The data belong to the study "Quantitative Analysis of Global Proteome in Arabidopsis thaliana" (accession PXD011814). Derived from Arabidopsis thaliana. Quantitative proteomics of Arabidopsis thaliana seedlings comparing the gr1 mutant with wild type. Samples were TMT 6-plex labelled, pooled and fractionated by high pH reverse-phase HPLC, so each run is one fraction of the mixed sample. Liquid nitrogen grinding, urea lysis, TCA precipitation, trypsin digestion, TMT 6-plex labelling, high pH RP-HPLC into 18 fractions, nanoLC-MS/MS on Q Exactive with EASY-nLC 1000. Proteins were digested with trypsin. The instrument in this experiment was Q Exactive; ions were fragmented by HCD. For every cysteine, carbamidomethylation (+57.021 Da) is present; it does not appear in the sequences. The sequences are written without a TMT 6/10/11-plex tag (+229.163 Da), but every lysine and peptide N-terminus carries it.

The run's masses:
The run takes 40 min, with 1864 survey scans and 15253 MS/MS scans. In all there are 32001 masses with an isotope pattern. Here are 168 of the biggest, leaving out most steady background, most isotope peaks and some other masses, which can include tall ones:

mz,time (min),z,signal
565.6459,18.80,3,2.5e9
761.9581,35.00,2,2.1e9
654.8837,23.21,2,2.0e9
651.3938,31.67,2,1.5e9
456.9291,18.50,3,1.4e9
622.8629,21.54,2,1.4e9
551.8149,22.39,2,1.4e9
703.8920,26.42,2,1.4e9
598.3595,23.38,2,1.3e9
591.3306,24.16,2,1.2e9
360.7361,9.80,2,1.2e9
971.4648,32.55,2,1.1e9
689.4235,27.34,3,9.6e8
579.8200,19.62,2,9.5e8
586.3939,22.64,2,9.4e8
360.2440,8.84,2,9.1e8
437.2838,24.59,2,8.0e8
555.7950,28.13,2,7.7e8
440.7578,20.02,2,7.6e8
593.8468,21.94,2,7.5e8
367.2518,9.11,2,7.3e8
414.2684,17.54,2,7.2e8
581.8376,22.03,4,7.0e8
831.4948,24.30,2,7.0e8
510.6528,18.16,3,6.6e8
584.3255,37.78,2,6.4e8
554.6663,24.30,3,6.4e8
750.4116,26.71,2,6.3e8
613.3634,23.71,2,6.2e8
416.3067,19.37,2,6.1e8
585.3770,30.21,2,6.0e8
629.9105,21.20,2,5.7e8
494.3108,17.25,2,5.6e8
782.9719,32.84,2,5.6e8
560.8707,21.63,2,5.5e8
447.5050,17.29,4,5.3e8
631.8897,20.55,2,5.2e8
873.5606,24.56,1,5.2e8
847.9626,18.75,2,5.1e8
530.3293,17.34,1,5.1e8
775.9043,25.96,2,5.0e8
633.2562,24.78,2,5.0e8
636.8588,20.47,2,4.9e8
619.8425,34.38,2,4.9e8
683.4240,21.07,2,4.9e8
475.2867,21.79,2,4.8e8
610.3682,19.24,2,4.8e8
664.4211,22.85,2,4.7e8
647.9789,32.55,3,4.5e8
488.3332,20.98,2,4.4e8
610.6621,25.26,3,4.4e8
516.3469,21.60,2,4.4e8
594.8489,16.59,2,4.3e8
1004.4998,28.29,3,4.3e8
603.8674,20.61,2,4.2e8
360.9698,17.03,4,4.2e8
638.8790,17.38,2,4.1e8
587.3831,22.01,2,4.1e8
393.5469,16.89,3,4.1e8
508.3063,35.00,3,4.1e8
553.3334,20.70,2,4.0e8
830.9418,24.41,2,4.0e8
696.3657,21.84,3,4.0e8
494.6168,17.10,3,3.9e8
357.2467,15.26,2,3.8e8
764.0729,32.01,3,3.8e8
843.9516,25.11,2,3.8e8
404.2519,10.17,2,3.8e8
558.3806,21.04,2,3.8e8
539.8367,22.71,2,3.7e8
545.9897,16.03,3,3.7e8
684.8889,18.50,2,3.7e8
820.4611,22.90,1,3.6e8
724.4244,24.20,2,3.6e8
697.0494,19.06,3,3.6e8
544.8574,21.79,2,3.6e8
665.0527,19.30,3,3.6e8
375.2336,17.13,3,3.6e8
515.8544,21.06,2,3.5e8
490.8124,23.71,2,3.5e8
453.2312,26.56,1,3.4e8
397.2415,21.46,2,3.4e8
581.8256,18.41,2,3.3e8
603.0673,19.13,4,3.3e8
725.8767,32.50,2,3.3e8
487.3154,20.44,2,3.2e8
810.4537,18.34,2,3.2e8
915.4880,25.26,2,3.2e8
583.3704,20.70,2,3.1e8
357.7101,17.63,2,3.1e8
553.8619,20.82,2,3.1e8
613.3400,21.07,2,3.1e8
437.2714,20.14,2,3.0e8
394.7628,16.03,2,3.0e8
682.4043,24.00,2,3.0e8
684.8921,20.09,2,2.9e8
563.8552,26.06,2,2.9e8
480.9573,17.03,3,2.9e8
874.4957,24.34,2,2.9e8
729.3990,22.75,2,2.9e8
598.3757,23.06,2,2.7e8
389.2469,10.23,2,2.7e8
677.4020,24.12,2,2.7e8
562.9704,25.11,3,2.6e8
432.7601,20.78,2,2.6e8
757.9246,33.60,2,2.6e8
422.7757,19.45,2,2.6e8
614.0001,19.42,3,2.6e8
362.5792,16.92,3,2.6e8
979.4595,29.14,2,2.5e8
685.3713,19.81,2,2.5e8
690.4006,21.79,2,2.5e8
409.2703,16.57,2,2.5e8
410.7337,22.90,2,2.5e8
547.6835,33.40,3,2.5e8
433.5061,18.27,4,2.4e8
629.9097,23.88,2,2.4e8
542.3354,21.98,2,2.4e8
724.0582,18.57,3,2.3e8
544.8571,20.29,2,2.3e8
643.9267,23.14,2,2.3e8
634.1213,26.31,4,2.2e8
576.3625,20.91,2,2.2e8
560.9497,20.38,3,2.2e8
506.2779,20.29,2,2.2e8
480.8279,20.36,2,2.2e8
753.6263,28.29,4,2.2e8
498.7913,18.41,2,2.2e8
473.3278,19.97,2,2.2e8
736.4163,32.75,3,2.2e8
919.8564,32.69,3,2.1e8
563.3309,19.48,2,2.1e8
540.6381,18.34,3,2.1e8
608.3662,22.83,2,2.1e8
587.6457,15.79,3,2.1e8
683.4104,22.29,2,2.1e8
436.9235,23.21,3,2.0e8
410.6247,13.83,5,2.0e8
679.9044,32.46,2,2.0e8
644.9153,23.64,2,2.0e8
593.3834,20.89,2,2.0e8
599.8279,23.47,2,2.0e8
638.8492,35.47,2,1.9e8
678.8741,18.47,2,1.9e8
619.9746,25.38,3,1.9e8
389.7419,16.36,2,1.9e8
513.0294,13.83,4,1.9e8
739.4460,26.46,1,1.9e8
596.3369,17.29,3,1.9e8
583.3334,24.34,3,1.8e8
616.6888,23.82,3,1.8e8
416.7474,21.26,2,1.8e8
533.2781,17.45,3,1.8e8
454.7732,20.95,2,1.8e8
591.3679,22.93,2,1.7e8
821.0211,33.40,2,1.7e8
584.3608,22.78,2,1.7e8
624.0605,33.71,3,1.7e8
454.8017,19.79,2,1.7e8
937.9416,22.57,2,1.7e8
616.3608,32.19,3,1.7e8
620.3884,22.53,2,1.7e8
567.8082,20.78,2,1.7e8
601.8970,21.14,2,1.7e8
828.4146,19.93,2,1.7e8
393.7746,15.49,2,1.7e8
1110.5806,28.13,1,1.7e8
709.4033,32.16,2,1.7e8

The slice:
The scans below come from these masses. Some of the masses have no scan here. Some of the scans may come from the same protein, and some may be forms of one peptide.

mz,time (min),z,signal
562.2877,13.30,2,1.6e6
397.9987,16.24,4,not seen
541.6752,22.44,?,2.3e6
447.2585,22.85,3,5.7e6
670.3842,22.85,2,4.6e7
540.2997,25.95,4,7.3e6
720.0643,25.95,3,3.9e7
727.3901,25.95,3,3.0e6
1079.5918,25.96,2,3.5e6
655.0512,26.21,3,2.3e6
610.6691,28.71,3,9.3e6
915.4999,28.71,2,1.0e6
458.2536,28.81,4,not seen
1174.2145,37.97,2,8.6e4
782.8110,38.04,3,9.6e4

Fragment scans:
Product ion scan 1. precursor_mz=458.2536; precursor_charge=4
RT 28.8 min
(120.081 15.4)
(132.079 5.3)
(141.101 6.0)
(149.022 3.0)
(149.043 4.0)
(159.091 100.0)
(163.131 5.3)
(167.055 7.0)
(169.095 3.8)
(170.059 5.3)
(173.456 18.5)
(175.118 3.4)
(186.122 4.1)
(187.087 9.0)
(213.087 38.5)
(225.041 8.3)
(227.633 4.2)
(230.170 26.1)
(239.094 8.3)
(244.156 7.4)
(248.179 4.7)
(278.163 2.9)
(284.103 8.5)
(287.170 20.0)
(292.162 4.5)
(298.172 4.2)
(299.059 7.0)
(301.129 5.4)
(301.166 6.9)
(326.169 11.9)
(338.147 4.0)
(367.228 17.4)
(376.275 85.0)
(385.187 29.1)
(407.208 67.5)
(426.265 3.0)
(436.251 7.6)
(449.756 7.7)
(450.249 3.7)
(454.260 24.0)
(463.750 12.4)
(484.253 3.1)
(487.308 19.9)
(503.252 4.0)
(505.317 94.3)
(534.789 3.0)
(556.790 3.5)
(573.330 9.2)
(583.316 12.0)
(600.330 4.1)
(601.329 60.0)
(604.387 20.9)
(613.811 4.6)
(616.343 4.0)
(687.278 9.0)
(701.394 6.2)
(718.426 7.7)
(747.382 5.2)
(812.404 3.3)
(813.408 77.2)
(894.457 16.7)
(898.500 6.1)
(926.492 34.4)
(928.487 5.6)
Putative peptide: HSFPDLWNVEK (prob. 99%)
What each peak is:
* 120.081 = imm. F
* 159.091 = imm. W
* 213.087 = int. PD
* 227.633 = b2++
* 230.170 = cleaved tag
* 244.156 = y2-H2O++
* 292.162 = b3-H2O++
* 301.129 = int. WN
* 301.166 = b3++
* 326.169 = int. PDL
* 367.228 = b1+
* 376.275 = y1+
* 407.208 = b5++
* 426.265 = a2+
* 436.251 = b2-H2O+
* 454.260 = b2+
* 463.750 = b6++
* 487.308 = y2-H2O+
* 505.317 = y2+
* 556.790 = b7++
* 573.330 = a3+
* 583.316 = b3-H2O+
* 601.329 = b3+
* 604.387 = y3+
* 613.811 = b8++
* 701.394 = y4-NH3+
* 718.426 = y4+
* 813.408 = b5+
* 898.500 = a6+
* 926.492 = b6+

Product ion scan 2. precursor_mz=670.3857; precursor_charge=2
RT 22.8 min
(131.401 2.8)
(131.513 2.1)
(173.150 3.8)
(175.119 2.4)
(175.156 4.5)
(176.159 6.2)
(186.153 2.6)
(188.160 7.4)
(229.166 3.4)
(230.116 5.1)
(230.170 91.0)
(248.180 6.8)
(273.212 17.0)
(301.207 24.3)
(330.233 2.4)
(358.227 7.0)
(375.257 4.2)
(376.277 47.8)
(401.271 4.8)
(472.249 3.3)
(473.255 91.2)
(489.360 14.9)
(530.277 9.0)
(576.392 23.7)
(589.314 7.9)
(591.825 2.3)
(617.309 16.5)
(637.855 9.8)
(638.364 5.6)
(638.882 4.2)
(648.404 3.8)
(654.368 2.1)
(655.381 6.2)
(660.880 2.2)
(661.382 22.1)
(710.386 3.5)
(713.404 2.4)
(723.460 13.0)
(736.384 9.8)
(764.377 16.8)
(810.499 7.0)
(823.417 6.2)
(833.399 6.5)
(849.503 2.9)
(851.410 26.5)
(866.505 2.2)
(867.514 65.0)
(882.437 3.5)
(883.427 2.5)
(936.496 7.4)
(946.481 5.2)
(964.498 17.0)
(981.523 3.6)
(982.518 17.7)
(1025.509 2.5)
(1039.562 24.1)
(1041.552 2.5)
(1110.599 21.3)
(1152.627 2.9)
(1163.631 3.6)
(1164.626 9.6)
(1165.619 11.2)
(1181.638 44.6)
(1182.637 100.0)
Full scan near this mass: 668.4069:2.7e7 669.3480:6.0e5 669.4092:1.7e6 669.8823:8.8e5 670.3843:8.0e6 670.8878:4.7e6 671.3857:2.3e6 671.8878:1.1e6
Putative peptide: AGDGSFSLK (prob. 99%)
What each peak is:
* 230.170 = cleaved tag
* 273.212 = a1+
* 301.207 = b1+
* 330.233 = a2+
* 358.227 = b2+
* 376.277 = y1+
* 473.255 = b3+
* 489.360 = y2+
* 530.277 = b4+
* 576.392 = y3+
* 589.314 = a5+
* 617.309 = b5+
* 661.382 = parent-H2O++
* 723.460 = y4+
* 736.384 = a6+
* 764.377 = b6+
* 810.499 = y5+
* 823.417 = a7+
* 833.399 = b7-H2O+
* 849.503 = y6-H2O+
* 851.410 = b7+
* 867.514 = y6+
* 936.496 = a8+
* 946.481 = b8-H2O+
* 964.498 = b8+
* 1039.562 = y8+

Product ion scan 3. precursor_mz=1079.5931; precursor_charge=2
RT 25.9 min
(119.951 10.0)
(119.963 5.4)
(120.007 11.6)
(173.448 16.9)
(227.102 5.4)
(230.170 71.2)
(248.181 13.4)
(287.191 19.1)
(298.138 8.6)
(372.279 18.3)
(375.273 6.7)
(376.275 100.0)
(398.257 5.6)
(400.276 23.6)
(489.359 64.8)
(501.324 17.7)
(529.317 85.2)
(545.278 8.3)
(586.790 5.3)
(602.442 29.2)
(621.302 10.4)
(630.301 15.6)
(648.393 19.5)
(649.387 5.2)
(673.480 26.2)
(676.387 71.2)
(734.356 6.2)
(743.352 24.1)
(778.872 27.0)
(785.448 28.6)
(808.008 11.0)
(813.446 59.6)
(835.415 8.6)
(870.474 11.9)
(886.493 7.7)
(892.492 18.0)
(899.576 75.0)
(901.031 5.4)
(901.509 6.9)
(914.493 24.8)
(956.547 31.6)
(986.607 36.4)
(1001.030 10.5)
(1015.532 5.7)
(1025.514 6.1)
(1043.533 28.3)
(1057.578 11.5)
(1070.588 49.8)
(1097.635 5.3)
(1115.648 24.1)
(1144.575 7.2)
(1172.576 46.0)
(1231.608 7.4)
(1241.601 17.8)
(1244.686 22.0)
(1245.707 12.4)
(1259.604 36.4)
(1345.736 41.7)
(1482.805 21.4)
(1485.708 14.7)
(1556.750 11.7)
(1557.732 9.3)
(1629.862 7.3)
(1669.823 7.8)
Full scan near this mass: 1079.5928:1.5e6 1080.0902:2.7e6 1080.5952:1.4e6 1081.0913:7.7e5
Putative peptide: GIEFHTEESPEAIIK (prob. 99%)
What each peak is:
* 227.102 = int. PE
* 230.170 = cleaved tag
* 287.191 = b1+
* 298.138 = int. PEA
* 372.279 = a2+
* 376.275 = y1+
* 400.276 = b2+
* 489.359 = y2+
* 501.324 = a3+
* 529.317 = b3+
* 586.790 = b8++
* 602.442 = y3+
* 621.302 = b9-H2O++
* 630.301 = b9++
* 648.393 = a4+
* 673.480 = y4+
* 676.387 = b4+
* 734.356 = b11-H2O++
* 743.352 = b11++
* 778.872 = b12++
* 785.448 = a5+
* 813.446 = b5+
* 835.415 = b13++
* 886.493 = a6+
* 899.576 = y6+
* 914.493 = b6+
* 986.607 = y7+
* 1015.532 = a7+
* 1025.514 = b7-H2O+
* 1043.533 = b7+
* 1070.588 = parent-H2O++
* 1097.635 = y8-H2O+
* 1115.648 = y8+
* 1144.575 = a8+
* 1172.576 = b8+
* 1231.608 = a9+
* 1241.601 = b9-H2O+
* 1244.686 = y9+
* 1259.604 = b9+
* 1345.736 = y10+
* 1482.805 = y11+
* 1485.708 = b11+
* 1556.750 = b12+
* 1629.862 = y12+
* 1669.823 = b13+

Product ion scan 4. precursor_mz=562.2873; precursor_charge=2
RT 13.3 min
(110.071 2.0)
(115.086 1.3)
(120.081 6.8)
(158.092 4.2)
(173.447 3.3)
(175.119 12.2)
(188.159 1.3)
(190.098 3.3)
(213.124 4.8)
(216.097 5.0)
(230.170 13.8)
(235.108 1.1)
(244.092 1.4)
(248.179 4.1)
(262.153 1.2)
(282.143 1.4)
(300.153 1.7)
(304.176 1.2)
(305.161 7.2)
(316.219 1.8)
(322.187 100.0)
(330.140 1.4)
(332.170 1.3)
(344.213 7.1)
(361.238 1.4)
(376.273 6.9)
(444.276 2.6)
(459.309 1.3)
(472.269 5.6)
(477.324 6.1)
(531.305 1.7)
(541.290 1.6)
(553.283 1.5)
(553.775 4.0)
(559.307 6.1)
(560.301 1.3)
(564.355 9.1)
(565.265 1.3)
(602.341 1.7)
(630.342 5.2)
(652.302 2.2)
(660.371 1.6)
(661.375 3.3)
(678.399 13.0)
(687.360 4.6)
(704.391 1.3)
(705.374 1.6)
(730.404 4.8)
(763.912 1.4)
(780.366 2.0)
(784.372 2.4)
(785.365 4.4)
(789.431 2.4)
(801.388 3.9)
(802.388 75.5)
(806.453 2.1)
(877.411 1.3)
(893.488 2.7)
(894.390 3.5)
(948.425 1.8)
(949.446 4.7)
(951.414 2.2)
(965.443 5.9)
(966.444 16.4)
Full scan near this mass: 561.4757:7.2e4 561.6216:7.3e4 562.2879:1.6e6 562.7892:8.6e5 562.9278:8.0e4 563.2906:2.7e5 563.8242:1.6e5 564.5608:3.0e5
Putative peptide: NQSAGDFR (prob. 99%)
What each peak is:
* 120.081 = imm. F
* 158.092 = y1-NH3+
* 175.119 = y1+
* 216.097 = int. QS
* 230.170 = cleaved tag
* 244.092 = int. AGD
* 304.176 = y2-H2O+
* 305.161 = y2-NH3+
* 316.219 = a1+
* 322.187 = y2+
* 344.213 = b1+
* 444.276 = a2+
* 472.269 = b2+
* 531.305 = a3+
* 541.290 = b3-H2O+
* 553.283 = parent-H2O++
* 553.775 = parent-NH3++
* 559.307 = b3+
* 565.265 = y5+
* 602.341 = a4+
* 630.342 = b4+
* 652.302 = y6+
* 687.360 = b5+
* 780.366 = y7+
* 784.372 = b6-H2O+
* 785.365 = b6-NH3+
* 802.388 = b6+
* 949.446 = b7+

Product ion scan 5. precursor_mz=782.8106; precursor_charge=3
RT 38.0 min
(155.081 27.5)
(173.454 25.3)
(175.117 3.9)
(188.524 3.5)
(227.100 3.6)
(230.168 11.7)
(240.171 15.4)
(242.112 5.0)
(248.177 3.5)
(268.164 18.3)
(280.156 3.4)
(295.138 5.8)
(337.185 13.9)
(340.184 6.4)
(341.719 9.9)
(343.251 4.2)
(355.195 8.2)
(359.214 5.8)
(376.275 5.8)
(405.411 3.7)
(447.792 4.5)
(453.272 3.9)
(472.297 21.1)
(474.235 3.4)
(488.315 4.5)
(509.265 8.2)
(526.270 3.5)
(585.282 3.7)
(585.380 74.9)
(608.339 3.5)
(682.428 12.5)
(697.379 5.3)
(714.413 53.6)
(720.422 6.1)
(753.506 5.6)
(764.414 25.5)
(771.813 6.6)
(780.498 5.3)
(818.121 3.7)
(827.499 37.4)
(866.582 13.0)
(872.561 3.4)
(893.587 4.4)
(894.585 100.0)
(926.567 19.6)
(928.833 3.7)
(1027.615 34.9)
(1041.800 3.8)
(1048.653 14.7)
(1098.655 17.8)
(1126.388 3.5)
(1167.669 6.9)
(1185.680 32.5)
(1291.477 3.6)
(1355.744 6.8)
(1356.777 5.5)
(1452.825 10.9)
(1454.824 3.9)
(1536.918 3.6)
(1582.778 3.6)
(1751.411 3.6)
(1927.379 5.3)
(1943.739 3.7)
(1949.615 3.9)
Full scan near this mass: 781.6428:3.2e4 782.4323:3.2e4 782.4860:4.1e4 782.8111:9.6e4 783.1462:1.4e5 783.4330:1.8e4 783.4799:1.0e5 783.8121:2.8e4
Putative peptide: ELLPVLPGISATVLPEILSR (prob. 99%)
What each peak is:
* 155.081 = int. PG
* 175.117 = y1+
* 227.100 = int. PE
* 230.168 = cleaved tag
* 268.164 = int. LPG
* 340.184 = int. LPE
* 355.195 = int. PGIS
* 359.214 = b1+
* 453.272 = int. LPEI
* 472.297 = b2+
* 488.315 = y4+
* 585.380 = b3+
* 682.428 = b4+
* 697.379 = y6-NH3+
* 714.413 = y6+
* 827.499 = y7+
* 894.585 = b6+
* 926.567 = y8+
* 1027.615 = y9+
* 1048.653 = b8+
* 1098.655 = y10+
* 1167.669 = y11-H2O+
* 1185.680 = y11+
* 1452.825 = y14+

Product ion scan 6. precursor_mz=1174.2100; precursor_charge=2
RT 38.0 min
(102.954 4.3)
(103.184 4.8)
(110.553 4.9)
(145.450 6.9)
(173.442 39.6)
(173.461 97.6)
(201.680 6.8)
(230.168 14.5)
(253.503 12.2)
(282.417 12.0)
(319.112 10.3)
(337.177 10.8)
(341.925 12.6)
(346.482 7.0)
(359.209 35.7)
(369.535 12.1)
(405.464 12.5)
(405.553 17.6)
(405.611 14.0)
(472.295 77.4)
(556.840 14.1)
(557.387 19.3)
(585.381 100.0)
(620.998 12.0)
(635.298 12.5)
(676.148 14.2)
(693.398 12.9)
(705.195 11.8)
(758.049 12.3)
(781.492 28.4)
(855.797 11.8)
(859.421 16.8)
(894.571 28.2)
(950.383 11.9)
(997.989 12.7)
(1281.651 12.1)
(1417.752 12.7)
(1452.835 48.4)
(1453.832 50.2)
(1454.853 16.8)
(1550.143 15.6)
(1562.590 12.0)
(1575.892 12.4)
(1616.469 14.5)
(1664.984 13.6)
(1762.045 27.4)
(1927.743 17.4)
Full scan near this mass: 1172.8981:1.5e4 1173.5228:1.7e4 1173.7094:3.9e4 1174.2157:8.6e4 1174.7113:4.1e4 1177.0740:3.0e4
Putative peptide: ELLPVLPGISATVLPEILSR isolated at M+1 (prob. 75%)
What each peak is:
* 230.168 = cleaved tag
* 359.209 = b1+
* 472.295 = b2+
* 557.387 = a3+
* 585.381 = b3+
* 781.492 = b5+
* 894.571 = b6+
* 1452.835 = y14+
* 1453.832 = y14+ isotope
* 1664.984 = y16+
* 1762.045 = y17+

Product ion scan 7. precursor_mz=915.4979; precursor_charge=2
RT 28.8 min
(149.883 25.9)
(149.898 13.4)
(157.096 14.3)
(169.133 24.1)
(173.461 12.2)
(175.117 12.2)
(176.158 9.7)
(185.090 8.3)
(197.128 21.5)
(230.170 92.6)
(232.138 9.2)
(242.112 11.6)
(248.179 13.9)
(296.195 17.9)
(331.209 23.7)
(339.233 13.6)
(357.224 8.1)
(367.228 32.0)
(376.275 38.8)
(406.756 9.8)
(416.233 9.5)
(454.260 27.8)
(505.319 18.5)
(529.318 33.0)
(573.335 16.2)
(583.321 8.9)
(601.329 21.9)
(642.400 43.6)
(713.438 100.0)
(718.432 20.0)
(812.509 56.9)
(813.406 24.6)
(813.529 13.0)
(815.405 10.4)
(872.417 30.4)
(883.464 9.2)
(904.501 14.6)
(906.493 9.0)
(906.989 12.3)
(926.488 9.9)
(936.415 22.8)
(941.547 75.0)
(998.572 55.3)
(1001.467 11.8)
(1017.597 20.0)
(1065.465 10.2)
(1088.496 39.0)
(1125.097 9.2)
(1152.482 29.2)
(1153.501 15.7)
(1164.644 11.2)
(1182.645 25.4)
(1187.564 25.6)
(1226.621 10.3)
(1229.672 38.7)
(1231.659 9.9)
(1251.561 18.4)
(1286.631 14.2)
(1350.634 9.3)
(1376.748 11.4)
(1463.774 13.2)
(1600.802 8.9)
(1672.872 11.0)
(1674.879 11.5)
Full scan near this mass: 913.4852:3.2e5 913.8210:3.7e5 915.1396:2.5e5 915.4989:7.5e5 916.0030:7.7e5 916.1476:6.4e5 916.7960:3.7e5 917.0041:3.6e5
The same neutral mass as scan 1, in a different charge state and at about the same time. Recurring here: scan 1's b1+, b2+, b3+, b5+, b6+, y1+, y2+ and y4+.
Putative peptide: HSFPDLWNVEK (prob. 99%)
What each peak is:
* 230.170 = cleaved tag
* 339.233 = a1+
* 367.228 = b1+
* 376.275 = y1+
* 454.260 = b2+
* 505.319 = y2+
* 573.335 = a3+
* 583.321 = b3-H2O+
* 601.329 = b3+
* 718.432 = y4+
* 813.406 = b5+
* 904.501 = y5+
* 906.493 = parent-H2O++
* 906.989 = parent-NH3++
* 926.488 = b6+
* 1017.597 = y6+
* 1226.621 = b8+
* 1229.672 = y8+
* 1376.748 = y9+
* 1463.774 = y10+

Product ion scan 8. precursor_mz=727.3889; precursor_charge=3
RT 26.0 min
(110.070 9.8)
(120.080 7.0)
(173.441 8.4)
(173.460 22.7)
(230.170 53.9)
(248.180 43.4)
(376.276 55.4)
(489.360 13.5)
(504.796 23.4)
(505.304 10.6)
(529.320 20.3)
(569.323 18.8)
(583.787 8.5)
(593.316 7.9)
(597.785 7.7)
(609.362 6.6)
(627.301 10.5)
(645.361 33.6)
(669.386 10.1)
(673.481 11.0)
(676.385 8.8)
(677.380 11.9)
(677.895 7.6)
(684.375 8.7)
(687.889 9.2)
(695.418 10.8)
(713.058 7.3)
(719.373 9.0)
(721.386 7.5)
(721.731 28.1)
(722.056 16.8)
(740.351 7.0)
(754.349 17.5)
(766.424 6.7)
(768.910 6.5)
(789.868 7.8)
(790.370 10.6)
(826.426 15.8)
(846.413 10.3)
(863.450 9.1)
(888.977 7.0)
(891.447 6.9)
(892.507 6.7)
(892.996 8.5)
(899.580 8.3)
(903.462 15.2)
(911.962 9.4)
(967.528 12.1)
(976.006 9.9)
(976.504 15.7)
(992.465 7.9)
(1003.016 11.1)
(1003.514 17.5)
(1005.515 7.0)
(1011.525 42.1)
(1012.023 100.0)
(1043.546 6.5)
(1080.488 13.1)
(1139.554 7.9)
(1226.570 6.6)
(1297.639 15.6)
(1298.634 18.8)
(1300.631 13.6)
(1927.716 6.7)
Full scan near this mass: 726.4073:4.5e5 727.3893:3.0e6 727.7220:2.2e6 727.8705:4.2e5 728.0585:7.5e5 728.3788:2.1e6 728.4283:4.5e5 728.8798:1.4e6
Against scan 3, the neutral mass is about 21.97 Da heavier. Shared peaks include that scan's b3+, b4+, b7+, y1+, y2+, y4+ and y6+. Shifted by that mass, divided by the ion's charge: that scan's b8++ to 597.785, b11++ to 754.349, b12++ to 789.868, b13++ to 846.413.
Putative peptide: GIEFHTEESPEAIIK with a sodium ion in place of a proton (+21.982 Da) (unlocalised) (prob. 90%)
What each peak is:
* 110.070 = imm. H
* 120.080 = imm. F
* 230.170 = cleaved tag
* 376.276 = y1+
* 489.360 = y2+
* 529.320 = b3+
* 569.323 = y8++
* 597.785 = b8++
* 673.481 = y4+
* 676.385 = b4+
* 684.375 = y10++
* 721.386 = parent-H2O+++
* 754.349 = b11++
* 789.868 = b12++
* 790.370 = b12++ isotope
* 826.426 = y12++
* 846.413 = b13++
* 899.580 = y6+
* 1043.546 = b7+

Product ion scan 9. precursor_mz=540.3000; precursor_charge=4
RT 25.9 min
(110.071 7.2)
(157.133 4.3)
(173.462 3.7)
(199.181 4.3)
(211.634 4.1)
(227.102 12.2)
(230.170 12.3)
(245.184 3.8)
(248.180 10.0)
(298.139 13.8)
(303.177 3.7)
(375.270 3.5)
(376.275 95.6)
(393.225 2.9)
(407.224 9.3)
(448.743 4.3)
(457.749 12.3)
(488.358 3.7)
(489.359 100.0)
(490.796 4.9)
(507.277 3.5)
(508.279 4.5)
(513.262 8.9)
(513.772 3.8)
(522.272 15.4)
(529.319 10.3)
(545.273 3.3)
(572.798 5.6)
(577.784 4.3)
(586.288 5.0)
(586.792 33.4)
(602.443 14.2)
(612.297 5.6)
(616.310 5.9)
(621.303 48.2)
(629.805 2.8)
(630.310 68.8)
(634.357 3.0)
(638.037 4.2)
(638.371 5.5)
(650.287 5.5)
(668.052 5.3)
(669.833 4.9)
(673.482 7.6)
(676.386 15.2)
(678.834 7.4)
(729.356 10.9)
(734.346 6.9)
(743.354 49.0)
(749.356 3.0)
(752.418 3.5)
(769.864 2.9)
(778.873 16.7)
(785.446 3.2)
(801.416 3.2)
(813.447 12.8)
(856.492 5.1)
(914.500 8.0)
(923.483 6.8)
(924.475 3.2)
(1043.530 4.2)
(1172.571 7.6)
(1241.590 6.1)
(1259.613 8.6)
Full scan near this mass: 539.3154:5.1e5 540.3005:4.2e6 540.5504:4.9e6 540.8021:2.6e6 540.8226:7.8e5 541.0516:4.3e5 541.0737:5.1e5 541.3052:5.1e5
The same neutral mass as scan 3, at another charge and at about the same time. The peaks in common include that scan's b9+, b9++, b11++, b12++, y1+, y2+, y3+ and y4+.
Putative peptide: GIEFHTEESPEAIIK (prob. 99%)
What each peak is:
* 110.071 = imm. H
* 227.102 = int. PE
* 230.170 = cleaved tag
* 245.184 = y2++
* 298.139 = int. PEA
* 376.275 = y1+
* 407.224 = b5++
* 448.743 = b6-H2O++
* 457.749 = b6++
* 489.359 = y2+
* 513.262 = b7-H2O++
* 522.272 = b7++
* 529.319 = b3+
* 577.784 = b8-H2O++
* 586.792 = b8++
* 602.443 = y3+
* 621.303 = b9-H2O++
* 630.310 = b9++
* 669.833 = b10-H2O++
* 673.482 = y4+
* 676.386 = b4+
* 678.834 = b10++
* 734.346 = b11-H2O++
* 743.354 = b11++
* 769.864 = b12-H2O++
* 778.873 = b12++
* 785.446 = a5+
* 813.447 = b5+
* 914.500 = b6+
* 1043.530 = b7+
* 1172.571 = b8+
* 1241.590 = b9-H2O+
* 1259.613 = b9+

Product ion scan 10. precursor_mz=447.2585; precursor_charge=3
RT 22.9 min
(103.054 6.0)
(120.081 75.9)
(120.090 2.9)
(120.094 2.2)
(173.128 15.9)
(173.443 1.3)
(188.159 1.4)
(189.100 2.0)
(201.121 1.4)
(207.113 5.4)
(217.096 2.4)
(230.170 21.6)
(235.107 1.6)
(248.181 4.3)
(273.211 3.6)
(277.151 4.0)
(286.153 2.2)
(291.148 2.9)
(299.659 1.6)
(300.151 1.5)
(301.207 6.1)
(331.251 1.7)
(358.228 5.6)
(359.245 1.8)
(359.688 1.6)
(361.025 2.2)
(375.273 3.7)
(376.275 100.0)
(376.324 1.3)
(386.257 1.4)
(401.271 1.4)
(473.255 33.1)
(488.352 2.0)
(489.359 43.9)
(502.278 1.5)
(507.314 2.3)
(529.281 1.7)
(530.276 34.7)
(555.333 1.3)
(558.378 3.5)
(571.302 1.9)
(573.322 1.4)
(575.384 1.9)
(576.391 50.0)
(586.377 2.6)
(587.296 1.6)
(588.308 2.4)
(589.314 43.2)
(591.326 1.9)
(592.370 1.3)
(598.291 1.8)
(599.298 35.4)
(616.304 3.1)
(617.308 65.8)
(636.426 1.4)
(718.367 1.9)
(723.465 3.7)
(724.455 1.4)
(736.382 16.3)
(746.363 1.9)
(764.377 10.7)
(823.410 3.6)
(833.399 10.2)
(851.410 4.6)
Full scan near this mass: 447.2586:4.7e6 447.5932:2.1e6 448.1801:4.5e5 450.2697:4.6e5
The same neutral mass as scan 2, in a different charge state and at about the same time. Recurring here: scan 2's b4+, b5+, b6+, b7+, y1+, y2+, y3+ and y4+.
Putative peptide: AGDGSFSLK (prob. 99%)
What each peak is:
* 120.081 = imm. F
* 173.128 = int. SL-CO
* 201.121 = int. SL
* 207.113 = int. SF-CO
* 217.096 = int. SF-H2O
* 230.170 = cleaved tag
* 235.107 = int. SF
* 273.211 = a1+
* 301.207 = b1+
* 358.228 = b2+
* 359.245 = y1-NH3+
* 376.275 = y1+
* 473.255 = b3+
* 489.359 = y2+
* 502.278 = a4+
* 530.276 = b4+
* 558.378 = y3-H2O+
* 576.391 = y3+
* 589.314 = a5+
* 599.298 = b5-H2O+
* 617.308 = b5+
* 723.465 = y4+
* 736.382 = a6+
* 746.363 = b6-H2O+
* 764.377 = b6+
* 823.410 = a7+
* 833.399 = b7-H2O+
* 851.410 = b7+

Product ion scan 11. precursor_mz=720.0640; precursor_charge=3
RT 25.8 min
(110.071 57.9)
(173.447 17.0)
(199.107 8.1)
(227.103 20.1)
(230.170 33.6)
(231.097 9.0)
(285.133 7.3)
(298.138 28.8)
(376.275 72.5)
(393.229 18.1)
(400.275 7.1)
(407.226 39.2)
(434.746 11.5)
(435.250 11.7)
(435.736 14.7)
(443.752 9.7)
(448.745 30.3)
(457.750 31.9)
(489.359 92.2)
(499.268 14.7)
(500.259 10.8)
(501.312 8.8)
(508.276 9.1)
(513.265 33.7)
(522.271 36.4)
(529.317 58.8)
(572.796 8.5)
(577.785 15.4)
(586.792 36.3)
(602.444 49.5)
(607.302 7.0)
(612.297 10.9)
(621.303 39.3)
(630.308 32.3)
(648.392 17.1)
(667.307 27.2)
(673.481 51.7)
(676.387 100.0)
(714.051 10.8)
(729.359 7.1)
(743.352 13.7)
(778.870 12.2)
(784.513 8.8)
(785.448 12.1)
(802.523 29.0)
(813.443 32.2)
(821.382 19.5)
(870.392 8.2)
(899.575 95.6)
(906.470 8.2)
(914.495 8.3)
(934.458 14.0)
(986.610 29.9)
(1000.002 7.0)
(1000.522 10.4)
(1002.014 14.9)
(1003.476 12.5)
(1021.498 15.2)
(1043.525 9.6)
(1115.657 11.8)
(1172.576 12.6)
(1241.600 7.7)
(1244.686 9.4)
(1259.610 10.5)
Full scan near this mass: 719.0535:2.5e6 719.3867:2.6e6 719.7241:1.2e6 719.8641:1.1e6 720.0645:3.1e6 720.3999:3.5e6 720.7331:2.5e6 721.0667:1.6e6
Same neutral mass as scan 9, at another charge and at about the same time. Recurring here: scan 9's b9+, b9++, b11++, b12++, y1+, y2+, y3+ and y4+.
Putative peptide: GIEFHTEESPEAIIK (prob. 99%)
What each peak is:
* 110.071 = imm. H
* 199.107 = int. PE-CO
* 227.103 = int. PE
* 230.170 = cleaved tag
* 231.097 = int. TE
* 285.133 = int. FH
* 298.138 = int. PEA
* 376.275 = y1+
* 400.275 = b2+
* 407.226 = b5++
* 448.745 = b6-H2O++
* 457.750 = b6++
* 489.359 = y2+
* 513.265 = b7-H2O++
* 522.271 = b7++
* 529.317 = b3+
* 577.785 = b8-H2O++
* 586.792 = b8++
* 602.444 = y3+
* 621.303 = b9-H2O++
* 630.308 = b9++
* 648.392 = a4+
* 673.481 = y4+
* 676.387 = b4+
* 743.352 = b11++
* 778.870 = b12++
* 784.513 = y5-H2O+
* 785.448 = a5+
* 802.523 = y5+
* 813.443 = b5+
* 899.575 = y6+
* 914.495 = b6+
* 986.610 = y7+
* 1043.525 = b7+
* 1115.657 = y8+
* 1172.576 = b8+
* 1241.600 = b9-H2O+
* 1244.686 = y9+
* 1259.610 = b9+

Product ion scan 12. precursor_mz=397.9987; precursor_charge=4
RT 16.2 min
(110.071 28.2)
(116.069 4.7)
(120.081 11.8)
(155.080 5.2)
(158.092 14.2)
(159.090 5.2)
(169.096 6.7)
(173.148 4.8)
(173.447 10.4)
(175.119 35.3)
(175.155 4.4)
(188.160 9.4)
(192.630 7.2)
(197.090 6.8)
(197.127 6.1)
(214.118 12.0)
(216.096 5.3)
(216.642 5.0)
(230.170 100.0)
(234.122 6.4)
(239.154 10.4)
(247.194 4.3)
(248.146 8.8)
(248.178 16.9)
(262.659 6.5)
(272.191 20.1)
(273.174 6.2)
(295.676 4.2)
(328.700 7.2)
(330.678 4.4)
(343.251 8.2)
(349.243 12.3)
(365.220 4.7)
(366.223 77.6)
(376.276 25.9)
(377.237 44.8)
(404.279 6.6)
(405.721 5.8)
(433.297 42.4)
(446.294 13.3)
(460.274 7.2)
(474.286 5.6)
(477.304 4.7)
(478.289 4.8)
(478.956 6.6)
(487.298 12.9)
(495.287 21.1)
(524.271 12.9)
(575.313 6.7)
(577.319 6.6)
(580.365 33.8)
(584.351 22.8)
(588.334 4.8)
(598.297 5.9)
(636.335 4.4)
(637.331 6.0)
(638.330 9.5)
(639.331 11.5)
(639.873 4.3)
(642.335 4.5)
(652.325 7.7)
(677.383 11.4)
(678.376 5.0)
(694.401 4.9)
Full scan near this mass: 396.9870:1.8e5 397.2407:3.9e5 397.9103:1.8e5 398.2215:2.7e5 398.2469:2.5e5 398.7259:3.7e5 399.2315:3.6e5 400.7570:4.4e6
Putative peptide: unidentified

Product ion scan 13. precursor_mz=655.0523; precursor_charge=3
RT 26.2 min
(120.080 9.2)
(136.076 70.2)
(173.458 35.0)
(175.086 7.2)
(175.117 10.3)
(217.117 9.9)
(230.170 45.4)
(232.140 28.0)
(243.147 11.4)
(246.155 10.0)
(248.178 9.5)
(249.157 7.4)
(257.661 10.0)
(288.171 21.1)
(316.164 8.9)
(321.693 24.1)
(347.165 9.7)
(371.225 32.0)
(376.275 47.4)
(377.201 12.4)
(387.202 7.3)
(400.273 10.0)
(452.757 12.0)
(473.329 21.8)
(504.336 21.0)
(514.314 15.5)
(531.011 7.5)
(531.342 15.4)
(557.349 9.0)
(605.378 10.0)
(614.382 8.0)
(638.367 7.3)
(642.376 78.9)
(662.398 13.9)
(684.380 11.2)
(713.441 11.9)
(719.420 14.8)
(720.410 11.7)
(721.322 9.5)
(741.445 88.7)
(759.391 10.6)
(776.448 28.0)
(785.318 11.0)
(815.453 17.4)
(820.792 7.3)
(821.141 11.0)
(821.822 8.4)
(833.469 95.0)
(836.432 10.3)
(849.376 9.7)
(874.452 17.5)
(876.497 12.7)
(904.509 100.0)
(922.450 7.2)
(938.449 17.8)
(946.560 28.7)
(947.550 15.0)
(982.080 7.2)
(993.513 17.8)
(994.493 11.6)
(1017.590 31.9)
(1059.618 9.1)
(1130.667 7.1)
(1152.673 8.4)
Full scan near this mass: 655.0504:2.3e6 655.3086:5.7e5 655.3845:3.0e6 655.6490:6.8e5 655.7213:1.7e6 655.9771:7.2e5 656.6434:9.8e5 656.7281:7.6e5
Putative peptide: GINQVYIIGGGGTQK (prob. 99%)
What each peak is:
* 136.076 = imm. Y
* 230.170 = cleaved tag
* 376.275 = y1+
* 400.273 = b2+
* 504.336 = y2+
* 514.314 = b3+
* 605.378 = y3+
* 614.382 = a4+
* 642.376 = b4+
* 662.398 = y4+
* 719.420 = y5+
* 741.445 = b5+
* 776.448 = y6+
* 815.453 = y7-H2O+
* 833.469 = y7+
* 904.509 = b6+
* 946.560 = y8+
* 1017.590 = b7+
* 1059.618 = y9+
* 1130.667 = b8+

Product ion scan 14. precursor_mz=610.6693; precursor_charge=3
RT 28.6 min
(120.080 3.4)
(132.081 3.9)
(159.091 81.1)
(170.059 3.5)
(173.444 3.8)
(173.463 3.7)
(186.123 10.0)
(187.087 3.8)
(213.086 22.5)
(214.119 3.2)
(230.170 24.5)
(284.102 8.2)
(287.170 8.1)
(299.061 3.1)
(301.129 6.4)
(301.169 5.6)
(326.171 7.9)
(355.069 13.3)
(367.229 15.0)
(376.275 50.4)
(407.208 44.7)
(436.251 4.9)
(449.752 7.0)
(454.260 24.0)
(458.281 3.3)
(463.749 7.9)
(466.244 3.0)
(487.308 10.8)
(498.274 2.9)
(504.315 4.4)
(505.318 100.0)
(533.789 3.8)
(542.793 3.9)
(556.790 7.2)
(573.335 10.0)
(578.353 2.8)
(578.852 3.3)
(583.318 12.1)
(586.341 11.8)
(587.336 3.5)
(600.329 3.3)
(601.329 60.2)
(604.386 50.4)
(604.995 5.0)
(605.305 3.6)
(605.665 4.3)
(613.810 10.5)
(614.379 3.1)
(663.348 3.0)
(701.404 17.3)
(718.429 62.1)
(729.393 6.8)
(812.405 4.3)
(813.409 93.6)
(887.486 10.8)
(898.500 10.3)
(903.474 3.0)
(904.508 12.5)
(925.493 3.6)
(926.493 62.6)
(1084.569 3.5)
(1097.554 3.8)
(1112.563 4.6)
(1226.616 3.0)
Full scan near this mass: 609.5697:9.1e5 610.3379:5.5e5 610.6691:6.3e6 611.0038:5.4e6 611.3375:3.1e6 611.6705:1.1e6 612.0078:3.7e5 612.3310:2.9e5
Same neutral mass as scan 1, in a different charge state and at about the same time. Shared peaks include that scan's b6+, b6++, b7++, b8++, y1+, y2+, y3+ and y4+.
Putative peptide: HSFPDLWNVEK (prob. 99%)
What each peak is:
* 120.080 = imm. F
* 159.091 = imm. W
* 186.123 = int. NV-CO
* 213.086 = int. PD
* 214.119 = int. NV
* 230.170 = cleaved tag
* 301.129 = int. WN
* 301.169 = b3++
* 326.171 = int. PDL
* 367.229 = b1+
* 376.275 = y1+
* 407.208 = b5++
* 436.251 = b2-H2O+
* 454.260 = b2+
* 463.749 = b6++
* 487.308 = y2-H2O+
* 505.318 = y2+
* 556.790 = b7++
* 573.335 = a3+
* 583.318 = b3-H2O+
* 601.329 = b3+
* 604.386 = y3+
* 604.995 = parent-NH3+++
* 613.810 = b8++
* 663.348 = b9++
* 701.404 = y4-NH3+
* 718.429 = y4+
* 813.409 = b5+
* 887.486 = y5-NH3+
* 898.500 = a6+
* 904.508 = y5+
* 926.493 = b6+
* 1112.563 = b7+
* 1226.616 = b8+

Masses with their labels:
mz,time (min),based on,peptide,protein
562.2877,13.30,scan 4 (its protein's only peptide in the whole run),NQSAGDFR,AGD7 (rests on one peptide)
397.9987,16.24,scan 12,no label,-
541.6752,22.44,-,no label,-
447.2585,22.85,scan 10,AGDGSFSLK,EMB2360
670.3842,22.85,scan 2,AGDGSFSLK,EMB2360
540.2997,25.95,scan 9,GIEFHTEESPEAIIK,EMB2360
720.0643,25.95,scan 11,GIEFHTEESPEAIIK,EMB2360
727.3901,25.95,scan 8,GIEFHTEESPEAIIK with a sodium ion in place of a proton (+21.982 Da); the site is not settled,EMB2360
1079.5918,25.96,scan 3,GIEFHTEESPEAIIK,EMB2360
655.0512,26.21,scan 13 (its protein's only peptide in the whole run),GINQVYIIGGGGTQK,PFK4 (rests on one peptide)
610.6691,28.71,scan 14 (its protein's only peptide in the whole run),HSFPDLWNVEK,PPOX2 (rests on one peptide)
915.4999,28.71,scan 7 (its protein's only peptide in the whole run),HSFPDLWNVEK,PPOX2 (rests on one peptide)
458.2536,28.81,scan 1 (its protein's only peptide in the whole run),HSFPDLWNVEK,PPOX2 (rests on one peptide)
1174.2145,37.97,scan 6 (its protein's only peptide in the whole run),ELLPVLPGISATVLPEILSR isolated at M+1 (uncertain),"Protein kinase domain-containing protein (A0A384KHA5), if the peptide is right (rests on one peptide)"
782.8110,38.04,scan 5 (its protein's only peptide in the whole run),ELLPVLPGISATVLPEILSR,Protein kinase domain-containing protein (A0A384KHA5) (rests on one peptide)

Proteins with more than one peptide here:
- Scans 2, 3, 8, 9, 10 and 11: 2 peptides of Glutathione reductase, chloroplastic (EMB2360, P42770). These scans cover residues 315-338 of its 565 residues.